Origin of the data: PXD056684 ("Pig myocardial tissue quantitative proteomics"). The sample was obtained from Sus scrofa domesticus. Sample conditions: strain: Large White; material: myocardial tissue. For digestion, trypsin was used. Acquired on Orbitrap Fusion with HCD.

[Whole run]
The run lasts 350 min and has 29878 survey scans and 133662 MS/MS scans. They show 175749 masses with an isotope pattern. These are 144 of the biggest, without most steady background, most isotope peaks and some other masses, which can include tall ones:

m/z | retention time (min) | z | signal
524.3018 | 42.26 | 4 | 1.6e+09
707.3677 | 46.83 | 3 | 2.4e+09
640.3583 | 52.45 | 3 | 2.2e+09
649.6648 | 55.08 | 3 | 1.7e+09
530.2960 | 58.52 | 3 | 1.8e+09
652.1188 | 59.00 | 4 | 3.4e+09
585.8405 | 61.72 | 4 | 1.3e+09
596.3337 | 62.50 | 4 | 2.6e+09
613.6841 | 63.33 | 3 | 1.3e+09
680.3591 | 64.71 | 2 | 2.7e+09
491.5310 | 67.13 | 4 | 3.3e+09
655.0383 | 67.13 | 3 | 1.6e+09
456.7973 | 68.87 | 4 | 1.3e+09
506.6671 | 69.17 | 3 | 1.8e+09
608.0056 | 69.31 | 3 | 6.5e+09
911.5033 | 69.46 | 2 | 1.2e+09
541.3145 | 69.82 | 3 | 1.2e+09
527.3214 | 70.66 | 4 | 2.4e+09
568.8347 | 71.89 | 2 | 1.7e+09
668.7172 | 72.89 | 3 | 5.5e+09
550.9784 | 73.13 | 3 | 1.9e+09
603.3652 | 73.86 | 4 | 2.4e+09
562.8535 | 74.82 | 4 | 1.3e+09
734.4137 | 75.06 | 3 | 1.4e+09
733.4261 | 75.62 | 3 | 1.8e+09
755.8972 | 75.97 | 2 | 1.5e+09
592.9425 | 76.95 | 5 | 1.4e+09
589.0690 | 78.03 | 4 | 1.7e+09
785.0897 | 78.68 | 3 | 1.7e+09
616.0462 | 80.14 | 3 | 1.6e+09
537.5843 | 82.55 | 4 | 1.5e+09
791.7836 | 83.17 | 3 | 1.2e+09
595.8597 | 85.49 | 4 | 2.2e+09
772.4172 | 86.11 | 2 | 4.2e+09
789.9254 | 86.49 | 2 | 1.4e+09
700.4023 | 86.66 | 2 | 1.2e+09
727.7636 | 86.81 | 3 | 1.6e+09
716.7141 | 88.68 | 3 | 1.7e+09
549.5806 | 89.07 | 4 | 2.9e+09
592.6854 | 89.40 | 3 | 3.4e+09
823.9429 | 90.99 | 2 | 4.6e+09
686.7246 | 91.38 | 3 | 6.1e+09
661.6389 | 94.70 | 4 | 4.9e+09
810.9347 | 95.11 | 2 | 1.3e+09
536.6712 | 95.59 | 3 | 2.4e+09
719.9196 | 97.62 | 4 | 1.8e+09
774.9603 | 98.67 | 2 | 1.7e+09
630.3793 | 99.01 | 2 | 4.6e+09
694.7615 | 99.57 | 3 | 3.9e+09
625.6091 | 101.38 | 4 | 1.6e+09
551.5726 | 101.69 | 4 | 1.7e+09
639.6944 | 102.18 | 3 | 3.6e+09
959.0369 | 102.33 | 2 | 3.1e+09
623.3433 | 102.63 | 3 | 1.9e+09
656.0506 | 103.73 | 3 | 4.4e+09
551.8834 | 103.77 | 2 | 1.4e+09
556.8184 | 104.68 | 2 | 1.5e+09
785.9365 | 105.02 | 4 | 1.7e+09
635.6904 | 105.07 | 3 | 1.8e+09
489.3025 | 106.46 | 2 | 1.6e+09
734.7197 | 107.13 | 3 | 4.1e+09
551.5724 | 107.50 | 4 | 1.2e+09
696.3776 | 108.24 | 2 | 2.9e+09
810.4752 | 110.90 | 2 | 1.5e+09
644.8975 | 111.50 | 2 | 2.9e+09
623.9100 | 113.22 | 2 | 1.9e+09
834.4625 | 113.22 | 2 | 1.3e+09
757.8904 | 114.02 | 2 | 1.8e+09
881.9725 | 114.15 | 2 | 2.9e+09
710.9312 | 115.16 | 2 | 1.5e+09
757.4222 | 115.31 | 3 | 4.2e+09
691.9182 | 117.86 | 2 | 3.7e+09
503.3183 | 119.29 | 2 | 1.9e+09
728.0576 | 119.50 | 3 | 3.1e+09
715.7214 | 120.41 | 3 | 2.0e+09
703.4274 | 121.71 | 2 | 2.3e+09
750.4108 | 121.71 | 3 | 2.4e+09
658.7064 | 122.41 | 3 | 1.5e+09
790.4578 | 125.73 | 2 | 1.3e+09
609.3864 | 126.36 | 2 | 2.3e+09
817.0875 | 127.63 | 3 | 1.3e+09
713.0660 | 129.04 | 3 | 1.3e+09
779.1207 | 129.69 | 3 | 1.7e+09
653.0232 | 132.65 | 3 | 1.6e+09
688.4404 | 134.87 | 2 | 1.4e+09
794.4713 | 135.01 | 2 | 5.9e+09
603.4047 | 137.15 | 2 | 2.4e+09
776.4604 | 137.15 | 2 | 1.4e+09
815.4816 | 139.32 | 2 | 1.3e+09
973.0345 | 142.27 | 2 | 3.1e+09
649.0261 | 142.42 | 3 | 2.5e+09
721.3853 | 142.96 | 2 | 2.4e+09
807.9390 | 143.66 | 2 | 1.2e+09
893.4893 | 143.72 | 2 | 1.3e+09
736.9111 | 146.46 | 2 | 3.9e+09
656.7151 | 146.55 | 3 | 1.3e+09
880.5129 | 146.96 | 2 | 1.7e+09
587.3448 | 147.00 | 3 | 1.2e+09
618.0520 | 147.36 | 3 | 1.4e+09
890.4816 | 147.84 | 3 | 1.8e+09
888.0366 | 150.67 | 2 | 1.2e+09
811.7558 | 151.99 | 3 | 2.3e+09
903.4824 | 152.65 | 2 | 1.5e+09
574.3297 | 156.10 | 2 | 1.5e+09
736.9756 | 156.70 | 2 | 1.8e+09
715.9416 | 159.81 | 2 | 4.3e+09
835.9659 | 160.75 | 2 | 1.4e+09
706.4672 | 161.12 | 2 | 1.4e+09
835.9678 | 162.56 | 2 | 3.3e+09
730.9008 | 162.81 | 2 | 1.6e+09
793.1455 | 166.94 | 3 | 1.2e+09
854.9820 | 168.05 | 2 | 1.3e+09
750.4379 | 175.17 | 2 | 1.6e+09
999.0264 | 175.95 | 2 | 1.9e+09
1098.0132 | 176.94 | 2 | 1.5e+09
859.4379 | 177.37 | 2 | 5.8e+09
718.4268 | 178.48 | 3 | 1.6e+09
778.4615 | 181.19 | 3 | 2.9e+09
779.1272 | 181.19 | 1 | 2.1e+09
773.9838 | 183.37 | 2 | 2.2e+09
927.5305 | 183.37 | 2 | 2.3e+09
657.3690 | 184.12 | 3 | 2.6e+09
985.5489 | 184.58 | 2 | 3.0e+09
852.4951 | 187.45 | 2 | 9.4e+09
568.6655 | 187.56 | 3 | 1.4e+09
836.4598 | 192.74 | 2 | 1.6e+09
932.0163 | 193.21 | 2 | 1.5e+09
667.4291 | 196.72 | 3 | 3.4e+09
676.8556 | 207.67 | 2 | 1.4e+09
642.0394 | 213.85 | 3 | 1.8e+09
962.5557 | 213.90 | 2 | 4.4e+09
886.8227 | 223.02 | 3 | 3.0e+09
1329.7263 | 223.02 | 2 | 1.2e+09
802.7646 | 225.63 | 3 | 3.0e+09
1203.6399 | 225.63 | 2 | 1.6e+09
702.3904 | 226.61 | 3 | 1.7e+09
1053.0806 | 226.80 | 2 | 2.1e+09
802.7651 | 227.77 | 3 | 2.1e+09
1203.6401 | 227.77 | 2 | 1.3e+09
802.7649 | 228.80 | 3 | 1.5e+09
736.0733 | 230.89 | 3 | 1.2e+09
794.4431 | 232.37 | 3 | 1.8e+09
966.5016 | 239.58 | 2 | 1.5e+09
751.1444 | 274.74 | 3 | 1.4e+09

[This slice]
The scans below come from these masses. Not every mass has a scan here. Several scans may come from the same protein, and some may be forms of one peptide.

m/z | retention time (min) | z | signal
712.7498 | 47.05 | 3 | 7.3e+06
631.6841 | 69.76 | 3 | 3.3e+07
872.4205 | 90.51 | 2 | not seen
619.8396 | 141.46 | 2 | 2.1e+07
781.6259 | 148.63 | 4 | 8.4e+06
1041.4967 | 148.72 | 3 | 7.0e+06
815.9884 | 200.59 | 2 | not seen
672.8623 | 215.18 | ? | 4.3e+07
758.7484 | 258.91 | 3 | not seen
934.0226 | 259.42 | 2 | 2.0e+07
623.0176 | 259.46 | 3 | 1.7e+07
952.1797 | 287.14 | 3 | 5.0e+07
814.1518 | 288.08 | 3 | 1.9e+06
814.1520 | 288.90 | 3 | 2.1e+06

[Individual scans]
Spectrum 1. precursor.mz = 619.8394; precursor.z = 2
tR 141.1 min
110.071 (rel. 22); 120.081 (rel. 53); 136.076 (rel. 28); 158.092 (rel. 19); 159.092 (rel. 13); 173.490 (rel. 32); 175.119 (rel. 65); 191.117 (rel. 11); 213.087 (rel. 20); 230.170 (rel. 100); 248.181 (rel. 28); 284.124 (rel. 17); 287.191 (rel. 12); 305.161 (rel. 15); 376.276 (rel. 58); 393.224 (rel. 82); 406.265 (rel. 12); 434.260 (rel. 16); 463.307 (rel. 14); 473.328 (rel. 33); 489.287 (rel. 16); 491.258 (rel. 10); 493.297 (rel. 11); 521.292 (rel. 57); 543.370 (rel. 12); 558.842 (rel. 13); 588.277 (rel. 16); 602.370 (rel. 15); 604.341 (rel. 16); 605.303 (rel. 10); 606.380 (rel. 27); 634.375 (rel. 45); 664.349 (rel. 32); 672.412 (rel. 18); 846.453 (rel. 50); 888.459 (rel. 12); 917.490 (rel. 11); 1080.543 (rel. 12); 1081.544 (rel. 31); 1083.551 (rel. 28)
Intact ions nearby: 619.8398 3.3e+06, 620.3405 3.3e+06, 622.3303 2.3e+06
Peaks accounted for:
mz,ion
175.119,y1
393.224,y3
605.303,y5
287.191,b1
434.260,b2
521.292,b3
634.375,b4
846.453,b6
917.490,b7
158.092,y1-17
305.161,y2-17
588.277,y5-17
406.265,a2
493.297,a3
606.380,a4
213.087,internal PD
284.124,internal PDA
120.081,Imm-F
230.170,tag ion
Candidate peptides:
* [+229.1629]-GFSIPDAFR (confidence 0.99)

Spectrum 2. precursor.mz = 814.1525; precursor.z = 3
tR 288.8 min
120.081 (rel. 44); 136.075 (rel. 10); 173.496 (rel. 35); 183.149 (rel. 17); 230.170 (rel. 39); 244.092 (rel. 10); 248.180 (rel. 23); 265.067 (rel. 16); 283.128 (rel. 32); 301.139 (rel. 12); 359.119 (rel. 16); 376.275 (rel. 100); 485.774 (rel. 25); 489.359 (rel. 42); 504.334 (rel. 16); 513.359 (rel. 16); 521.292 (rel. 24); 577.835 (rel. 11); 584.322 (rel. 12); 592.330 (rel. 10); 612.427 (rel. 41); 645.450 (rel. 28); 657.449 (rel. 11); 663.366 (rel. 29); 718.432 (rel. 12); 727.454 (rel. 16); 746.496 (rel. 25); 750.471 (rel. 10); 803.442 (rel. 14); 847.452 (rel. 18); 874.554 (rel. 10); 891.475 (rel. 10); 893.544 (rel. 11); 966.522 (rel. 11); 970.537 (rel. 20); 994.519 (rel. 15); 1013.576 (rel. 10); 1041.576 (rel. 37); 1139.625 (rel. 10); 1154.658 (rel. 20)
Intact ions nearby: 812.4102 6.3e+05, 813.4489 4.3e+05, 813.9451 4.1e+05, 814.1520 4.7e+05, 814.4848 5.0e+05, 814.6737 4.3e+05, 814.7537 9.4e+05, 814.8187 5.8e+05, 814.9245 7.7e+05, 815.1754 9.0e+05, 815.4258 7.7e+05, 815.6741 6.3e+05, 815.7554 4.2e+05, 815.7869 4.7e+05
Peaks accounted for:
mz,ion
376.275,y1
489.359,y2
645.450,y4
746.496,y5
874.554,y6
513.359,b3
612.427,b4
727.454,b5
970.537,b7
1041.576,b8
1154.658,b9
1013.576,a8
244.092,internal DQ
359.119,internal DQD
230.170,tag ion
Candidate peptides:
* [+229.1629]-GLLVDQDALVEALQTGVIK[+229.1629] (confidence 0.99)

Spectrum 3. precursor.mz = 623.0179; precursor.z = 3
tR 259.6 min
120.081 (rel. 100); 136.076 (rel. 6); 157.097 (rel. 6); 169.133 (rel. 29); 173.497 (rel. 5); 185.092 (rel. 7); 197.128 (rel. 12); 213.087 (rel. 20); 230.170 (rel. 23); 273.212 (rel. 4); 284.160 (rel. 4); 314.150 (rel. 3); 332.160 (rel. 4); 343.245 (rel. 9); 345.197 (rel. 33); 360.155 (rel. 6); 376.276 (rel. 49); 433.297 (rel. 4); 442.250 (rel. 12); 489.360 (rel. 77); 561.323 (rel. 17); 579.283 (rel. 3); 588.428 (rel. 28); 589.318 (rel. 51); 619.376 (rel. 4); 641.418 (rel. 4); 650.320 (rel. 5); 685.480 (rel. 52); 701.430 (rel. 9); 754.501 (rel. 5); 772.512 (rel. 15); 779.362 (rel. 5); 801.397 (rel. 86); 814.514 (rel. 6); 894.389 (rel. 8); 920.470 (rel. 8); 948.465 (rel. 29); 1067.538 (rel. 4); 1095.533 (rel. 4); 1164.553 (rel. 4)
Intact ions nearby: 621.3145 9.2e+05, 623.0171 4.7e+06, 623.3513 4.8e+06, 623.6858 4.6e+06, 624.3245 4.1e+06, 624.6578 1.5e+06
Peaks accounted for:
mz,ion
376.276,y1
489.360,y2
588.428,y3
685.480,y4
343.245,y4^2
772.512,y5
345.197,b1
442.250,b2
589.318,b3
801.397,b5
948.465,b6
1095.533,b7
754.501,y5-18
1164.553,b8-18
561.323,a3
920.470,a6
1067.538,a7
157.097,internal SP-28
169.133,internal PV-28
185.092,internal SP
197.128,internal PV
213.087,internal PD
284.160,internal SPV
314.150,internal FSP-18
332.160,internal FSP
360.155,internal FPD
120.081,Imm-F
230.170,tag ion
Candidate peptides:
* [+229.1629]-DPFPDFFSPVLK[+229.1629] (confidence 0.99)

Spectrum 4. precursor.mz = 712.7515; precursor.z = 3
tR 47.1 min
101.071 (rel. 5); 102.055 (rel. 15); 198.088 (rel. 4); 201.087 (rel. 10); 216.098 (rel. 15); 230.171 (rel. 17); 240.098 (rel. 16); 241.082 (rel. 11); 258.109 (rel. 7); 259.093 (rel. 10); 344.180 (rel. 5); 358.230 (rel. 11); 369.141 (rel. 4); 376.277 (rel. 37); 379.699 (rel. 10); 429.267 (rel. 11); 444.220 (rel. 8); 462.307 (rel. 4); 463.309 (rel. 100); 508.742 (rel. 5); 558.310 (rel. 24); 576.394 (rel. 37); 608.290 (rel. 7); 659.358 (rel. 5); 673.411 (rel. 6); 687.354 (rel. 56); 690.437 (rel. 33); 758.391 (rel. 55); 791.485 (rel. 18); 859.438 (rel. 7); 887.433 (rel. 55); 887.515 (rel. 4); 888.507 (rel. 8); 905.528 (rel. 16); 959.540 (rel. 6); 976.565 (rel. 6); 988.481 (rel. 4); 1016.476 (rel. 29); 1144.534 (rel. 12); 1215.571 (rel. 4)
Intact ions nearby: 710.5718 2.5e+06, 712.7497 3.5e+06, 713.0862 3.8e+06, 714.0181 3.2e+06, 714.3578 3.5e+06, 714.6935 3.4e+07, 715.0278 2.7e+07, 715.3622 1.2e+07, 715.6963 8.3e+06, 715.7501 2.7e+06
Peaks accounted for:
mz,ion
376.277,y1
358.230,b1
758.391,b5
859.438,b6
101.071,Imm-Q
230.171,tag ion
Candidate peptides:
* [+229.1629]-QDTPSTLPLHRRQK[+229.1629] selected as M+1 (confidence 0.60)
* [+229.1629]-TVSNDATDK[+229.1629]GLISK[+229.1629] (confidence 0.05)
* another sequence or form (confidence 0.35)

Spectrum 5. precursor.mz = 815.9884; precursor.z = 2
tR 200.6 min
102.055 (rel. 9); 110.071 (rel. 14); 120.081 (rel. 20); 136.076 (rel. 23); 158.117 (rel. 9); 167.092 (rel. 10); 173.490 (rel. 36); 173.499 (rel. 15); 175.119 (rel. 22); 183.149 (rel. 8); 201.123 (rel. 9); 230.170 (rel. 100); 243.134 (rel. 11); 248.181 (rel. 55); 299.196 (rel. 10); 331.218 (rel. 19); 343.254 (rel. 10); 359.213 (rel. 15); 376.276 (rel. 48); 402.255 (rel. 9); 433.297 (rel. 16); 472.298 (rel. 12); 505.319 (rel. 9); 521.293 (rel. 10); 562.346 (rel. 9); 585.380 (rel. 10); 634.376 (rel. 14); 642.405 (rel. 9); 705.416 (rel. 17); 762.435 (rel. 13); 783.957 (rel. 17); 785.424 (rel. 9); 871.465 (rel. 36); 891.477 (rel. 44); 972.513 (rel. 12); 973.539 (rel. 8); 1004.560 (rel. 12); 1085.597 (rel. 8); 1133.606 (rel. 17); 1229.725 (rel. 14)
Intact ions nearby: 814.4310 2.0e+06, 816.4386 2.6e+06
Peaks accounted for:
mz,ion
175.119,y1
1229.725,y11
331.218,b1
402.255,b2
102.055,Imm-E
136.076,Imm-Y
230.170,tag ion
Candidate peptides:
* [+229.1629]-TAPAVVYIEILGR (confidence 0.90)
Probably co-isolated: [+229.1629]-QYLAGELEVELTPQGTLAER (3+), giving b2 521.293, b3 634.376, b4 705.416, b5 762.435, y8 871.465, b6 891.477, y9 972.513, b7 1004.560, y10 1085.597, b8 1133.606

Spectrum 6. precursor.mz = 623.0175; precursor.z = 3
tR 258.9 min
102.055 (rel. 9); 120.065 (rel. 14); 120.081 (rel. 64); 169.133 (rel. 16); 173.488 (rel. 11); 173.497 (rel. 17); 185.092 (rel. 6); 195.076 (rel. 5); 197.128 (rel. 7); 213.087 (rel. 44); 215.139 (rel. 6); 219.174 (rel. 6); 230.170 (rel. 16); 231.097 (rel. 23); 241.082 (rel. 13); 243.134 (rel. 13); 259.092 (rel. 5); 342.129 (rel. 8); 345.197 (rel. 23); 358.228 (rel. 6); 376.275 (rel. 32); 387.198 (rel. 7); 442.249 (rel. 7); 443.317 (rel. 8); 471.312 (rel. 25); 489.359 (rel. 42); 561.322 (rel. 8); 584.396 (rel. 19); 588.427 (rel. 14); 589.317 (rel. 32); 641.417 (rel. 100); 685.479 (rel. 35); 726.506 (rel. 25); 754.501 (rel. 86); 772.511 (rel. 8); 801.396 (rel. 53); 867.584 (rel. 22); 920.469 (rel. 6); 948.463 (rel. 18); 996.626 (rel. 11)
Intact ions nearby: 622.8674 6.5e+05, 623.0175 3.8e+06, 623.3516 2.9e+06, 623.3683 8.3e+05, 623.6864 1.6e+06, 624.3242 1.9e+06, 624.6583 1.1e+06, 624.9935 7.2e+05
The same precursor as scan 3. Recurring here: that scan's b3, b5, b6, y1, y2, y3, y4 and y5.
Peaks accounted for:
mz,ion
376.275,y1
489.359,y2
588.427,y3
685.479,y4
772.511,y5
345.197,b1
442.249,b2
589.317,b3
801.396,b5
948.463,b6
754.501,y5-18
561.322,a3
920.469,a6
169.133,internal PV-28
185.092,internal SP
197.128,internal PV
213.087,internal PD
120.081,Imm-F
230.170,tag ion
Candidate peptides:
* [+229.1629]-DPFPDFFSPVLK[+229.1629] (confidence 0.99)

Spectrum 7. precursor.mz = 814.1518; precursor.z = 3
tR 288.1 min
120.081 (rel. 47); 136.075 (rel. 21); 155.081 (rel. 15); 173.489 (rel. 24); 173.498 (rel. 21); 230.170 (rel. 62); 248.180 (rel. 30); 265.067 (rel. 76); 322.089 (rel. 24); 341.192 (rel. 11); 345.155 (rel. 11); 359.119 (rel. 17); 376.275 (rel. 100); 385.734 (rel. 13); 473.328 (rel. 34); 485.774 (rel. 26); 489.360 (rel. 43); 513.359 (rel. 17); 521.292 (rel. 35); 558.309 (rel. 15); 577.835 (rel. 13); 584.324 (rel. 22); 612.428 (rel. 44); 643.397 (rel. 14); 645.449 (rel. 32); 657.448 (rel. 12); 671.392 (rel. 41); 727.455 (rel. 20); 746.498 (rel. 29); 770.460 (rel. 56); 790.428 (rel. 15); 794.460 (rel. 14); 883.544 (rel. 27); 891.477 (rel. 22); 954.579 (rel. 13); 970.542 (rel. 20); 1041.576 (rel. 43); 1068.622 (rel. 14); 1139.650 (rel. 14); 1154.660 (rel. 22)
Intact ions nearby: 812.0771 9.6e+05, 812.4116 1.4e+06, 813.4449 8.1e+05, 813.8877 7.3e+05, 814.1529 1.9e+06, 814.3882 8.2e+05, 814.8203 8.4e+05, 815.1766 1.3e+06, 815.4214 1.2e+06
The same precursor as scan 2. Shared peaks include that scan's b5, b7, b8, b9, y1, y2, y4 and y5.
Peaks accounted for:
mz,ion
376.275,y1
489.360,y2
645.449,y4
746.498,y5
513.359,b3
612.428,b4
727.455,b5
970.542,b7
1041.576,b8
1154.660,b9
1068.622,y18-18^2
359.119,internal DQD
230.170,tag ion
Candidate peptides:
* [+229.1629]-GLLVDQDALVEALQTGVIK[+229.1629] (confidence 0.99)

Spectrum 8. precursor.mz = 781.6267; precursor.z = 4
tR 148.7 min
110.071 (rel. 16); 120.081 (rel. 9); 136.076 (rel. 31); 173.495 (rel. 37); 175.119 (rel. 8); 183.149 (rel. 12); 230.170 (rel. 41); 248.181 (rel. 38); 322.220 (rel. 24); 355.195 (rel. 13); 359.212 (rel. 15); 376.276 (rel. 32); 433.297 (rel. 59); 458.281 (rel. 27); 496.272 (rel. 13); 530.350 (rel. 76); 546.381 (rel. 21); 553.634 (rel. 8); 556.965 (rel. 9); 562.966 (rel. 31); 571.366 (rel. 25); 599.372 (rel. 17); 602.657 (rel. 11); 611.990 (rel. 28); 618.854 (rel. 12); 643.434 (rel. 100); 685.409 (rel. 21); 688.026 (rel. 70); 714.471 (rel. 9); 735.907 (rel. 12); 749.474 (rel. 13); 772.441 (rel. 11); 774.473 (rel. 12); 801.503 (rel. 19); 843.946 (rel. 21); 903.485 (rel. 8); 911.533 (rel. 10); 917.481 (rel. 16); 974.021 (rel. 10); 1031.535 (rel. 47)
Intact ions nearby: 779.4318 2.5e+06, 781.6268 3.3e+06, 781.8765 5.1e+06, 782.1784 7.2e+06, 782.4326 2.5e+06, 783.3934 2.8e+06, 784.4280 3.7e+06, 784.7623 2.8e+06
Peaks accounted for:
mz,ion
376.276,y1
433.297,y2
530.350,y3
643.434,y4
322.220,y4^2
774.473,y5
911.533,y6
359.212,b1
458.281,b2
571.366,b3
685.409,b4
772.441,b5
110.071,Imm-H
120.081,Imm-F
230.170,tag ion
Candidate peptides:
* [+229.1629]-EVINSEDGSDC[+57.0215]GGTDVEFAHMLPGK[+229.1629] selected as M+1 (confidence 0.90)

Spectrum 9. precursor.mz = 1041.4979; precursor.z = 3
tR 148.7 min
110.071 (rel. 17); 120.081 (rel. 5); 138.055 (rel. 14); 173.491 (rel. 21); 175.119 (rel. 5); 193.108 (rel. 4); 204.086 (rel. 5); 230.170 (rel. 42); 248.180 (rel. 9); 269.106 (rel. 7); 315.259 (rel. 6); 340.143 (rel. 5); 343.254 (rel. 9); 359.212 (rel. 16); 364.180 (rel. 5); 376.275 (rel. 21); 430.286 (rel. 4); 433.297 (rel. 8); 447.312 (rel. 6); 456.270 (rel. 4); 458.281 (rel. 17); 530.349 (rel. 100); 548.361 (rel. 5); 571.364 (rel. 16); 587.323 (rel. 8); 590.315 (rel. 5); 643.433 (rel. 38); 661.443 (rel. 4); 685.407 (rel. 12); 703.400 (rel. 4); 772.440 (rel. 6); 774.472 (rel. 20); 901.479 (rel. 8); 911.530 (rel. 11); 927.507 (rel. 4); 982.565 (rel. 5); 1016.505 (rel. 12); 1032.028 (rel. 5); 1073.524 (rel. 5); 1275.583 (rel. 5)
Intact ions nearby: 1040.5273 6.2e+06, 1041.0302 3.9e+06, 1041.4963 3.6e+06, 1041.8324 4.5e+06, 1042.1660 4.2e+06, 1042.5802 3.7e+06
Peaks accounted for:
mz,ion
376.275,y1
433.297,y2
530.349,y3
643.433,y4
774.472,y5
911.530,y6
456.270,y6^2
982.565,y7
359.212,b1
458.281,b2
571.364,b3
685.407,b4
772.440,b5
901.479,b6
1016.505,b7
1073.524,b8
1275.583,b10
430.286,a2
269.106,internal HM
340.143,internal AHM
110.071,Imm-H
120.081,Imm-F
230.170,tag ion
Candidate peptides:
* [+229.1629]-EVINSEDGSDC[+57.0215]GGTDVEFAHMLPGK[+229.1629] (confidence 0.99)

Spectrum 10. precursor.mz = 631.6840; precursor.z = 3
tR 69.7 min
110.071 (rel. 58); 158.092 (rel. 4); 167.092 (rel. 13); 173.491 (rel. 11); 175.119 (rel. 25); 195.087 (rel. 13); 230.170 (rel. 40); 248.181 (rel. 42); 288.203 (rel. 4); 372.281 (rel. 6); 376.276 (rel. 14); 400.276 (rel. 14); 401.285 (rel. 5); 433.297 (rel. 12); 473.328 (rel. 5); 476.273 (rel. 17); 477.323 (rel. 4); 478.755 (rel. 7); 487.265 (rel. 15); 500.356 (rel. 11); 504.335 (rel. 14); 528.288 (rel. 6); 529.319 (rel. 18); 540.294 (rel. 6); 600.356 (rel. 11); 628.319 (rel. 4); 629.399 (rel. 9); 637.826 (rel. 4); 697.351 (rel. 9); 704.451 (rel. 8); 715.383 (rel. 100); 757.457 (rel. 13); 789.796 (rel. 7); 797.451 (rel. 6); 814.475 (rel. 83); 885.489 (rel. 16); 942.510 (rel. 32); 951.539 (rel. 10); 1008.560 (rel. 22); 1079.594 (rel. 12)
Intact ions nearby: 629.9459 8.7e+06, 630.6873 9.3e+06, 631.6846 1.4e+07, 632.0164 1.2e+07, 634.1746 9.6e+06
Peaks accounted for:
mz,ion
175.119,y1
288.203,y2
401.285,y3
500.356,y4
629.399,y5
757.457,y6
814.475,y7
951.539,y8
476.273,y8^2
1008.560,y9
1079.594,y10
529.319,b3
885.489,b6
942.510,b7
540.294,b8^2
697.351,b11^2
158.092,y1-17
797.451,y7-17
167.092,internal GH-28
195.087,internal GH
110.071,Imm-H
230.170,tag ion
Candidate peptides:
* [+229.1629]-VEAD[+57.0215]IAGHGQEVLIR (confidence 0.65)
* [+229.1629]-VE[+57.0215]ADIAGHGQEVLIR (confidence 0.05)
* another sequence or form (confidence 0.30)

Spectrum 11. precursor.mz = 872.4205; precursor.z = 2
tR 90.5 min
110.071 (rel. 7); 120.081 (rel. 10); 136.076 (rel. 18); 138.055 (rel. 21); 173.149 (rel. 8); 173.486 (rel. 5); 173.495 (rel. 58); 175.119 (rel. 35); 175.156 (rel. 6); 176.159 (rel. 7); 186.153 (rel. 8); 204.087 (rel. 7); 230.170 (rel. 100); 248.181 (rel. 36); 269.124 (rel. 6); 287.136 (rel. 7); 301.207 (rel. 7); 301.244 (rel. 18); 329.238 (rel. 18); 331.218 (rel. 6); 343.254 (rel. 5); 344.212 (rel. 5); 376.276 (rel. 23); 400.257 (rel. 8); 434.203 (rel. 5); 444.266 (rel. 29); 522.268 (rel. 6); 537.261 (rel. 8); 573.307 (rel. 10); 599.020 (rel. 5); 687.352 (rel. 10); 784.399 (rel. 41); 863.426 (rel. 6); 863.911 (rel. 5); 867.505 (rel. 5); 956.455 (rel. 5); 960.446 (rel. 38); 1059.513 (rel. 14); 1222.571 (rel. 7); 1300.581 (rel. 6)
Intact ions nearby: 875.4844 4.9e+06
Peaks accounted for:
mz,ion
175.119,y1
522.268,y4
784.399,y6
956.455,y8
1300.581,y11
329.238,b1
444.266,b2
573.307,b3
687.352,b4
960.446,b7
1059.513,b8
1222.571,b9
287.136,y2-17
434.203,y3-17
301.244,a1
863.911,precursor-17^2
120.081,Imm-F
136.076,Imm-Y
230.170,tag ion
Candidate peptides:
* [+229.1629]-VDENTGDVYAFER (confidence 0.99)

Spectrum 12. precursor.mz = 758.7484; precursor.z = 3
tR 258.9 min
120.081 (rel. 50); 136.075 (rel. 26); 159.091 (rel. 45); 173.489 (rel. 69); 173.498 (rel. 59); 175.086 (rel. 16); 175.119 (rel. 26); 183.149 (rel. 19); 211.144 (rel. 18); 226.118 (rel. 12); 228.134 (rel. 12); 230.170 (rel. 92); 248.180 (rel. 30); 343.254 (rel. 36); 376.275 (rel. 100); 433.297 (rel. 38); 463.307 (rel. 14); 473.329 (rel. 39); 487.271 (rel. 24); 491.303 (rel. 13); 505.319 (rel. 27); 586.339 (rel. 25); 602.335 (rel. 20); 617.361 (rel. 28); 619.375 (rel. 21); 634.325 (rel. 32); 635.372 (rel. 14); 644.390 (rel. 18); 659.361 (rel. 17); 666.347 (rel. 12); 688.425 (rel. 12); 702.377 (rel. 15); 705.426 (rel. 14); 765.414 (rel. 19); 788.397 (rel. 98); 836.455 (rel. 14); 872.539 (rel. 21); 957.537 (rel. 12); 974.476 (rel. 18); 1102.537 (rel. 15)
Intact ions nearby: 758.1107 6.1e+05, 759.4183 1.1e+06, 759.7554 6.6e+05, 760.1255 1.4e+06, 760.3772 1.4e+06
Peaks accounted for:
mz,ion
376.275,y1
433.297,y2
619.375,y3
602.335,b4
659.361,b5
788.397,b6
974.476,b7
1102.537,b8
159.091,Imm-W
230.170,tag ion
Candidate peptides:
* [+229.1629]-GLSDGEWQQVLNVWGK[+229.1629] (confidence 0.98)
Probably co-isolated: [+229.1629]-LPFTALGSGQDAALAVLEDR (3+), giving y1 175.119, b4 688.425, y6 702.377, b6 872.539, y9 957.537

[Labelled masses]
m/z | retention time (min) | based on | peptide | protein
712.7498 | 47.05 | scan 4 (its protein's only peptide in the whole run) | [+229.1629]-QDTPSTLPLHRRQK[+229.1629] selected as M+1 (uncertain) | CDH5, if the peptide is right (rests on one peptide)
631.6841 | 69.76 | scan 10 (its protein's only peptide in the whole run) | [+229.1629]-VEAD[+57.0215]IAGHGQEVLIR (uncertain) | MB of Equus caballus, a contaminant, if the peptide is right (rests on one peptide)
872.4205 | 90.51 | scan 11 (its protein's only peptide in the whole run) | [+229.1629]-VDENTGDVYAFER | CDH5 (rests on one peptide)
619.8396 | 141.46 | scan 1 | [+229.1629]-GFSIPDAFR | CLIC1
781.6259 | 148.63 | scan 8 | [+229.1629]-EVINSEDGSDC[+57.0215]GGTDVEFAHMLPGK[+229.1629] selected as M+1 | Fibrinogen alpha chain (A0A8D1JIP8)
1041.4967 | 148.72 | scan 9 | [+229.1629]-EVINSEDGSDC[+57.0215]GGTDVEFAHMLPGK[+229.1629] | Fibrinogen alpha chain (A0A8D1JIP8)
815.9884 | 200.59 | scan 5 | [+229.1629]-TAPAVVYIEILGR | HTRA2
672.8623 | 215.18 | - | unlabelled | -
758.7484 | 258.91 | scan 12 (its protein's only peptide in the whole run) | [+229.1629]-GLSDGEWQQVLNVWGK[+229.1629] | MB of Equus caballus, a contaminant (rests on one peptide)
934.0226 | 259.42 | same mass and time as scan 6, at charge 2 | [+229.1629]-DPFPDFFSPVLK[+229.1629] | Fibrinogen alpha chain (A0A8D1JIP8)
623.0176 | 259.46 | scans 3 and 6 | [+229.1629]-DPFPDFFSPVLK[+229.1629] | Fibrinogen alpha chain (A0A8D1JIP8)
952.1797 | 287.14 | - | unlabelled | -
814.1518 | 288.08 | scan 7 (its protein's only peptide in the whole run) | [+229.1629]-GLLVDQDALVEALQTGVIK[+229.1629] | Glyoxylate reductase/hydroxypyruvate reductase (A0A8D0IXD5) (rests on one peptide)
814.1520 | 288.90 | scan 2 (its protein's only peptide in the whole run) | [+229.1629]-GLLVDQDALVEALQTGVIK[+229.1629] | Glyoxylate reductase/hydroxypyruvate reductase (A0A8D0IXD5) (rests on one peptide)

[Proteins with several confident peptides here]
- Scans 3, 6, 8 and 9: 2 peptides of Fibrinogen alpha chain (A0A8D1JIP8). These scans cover residues 546-570 and 589-600 of its 923 residues.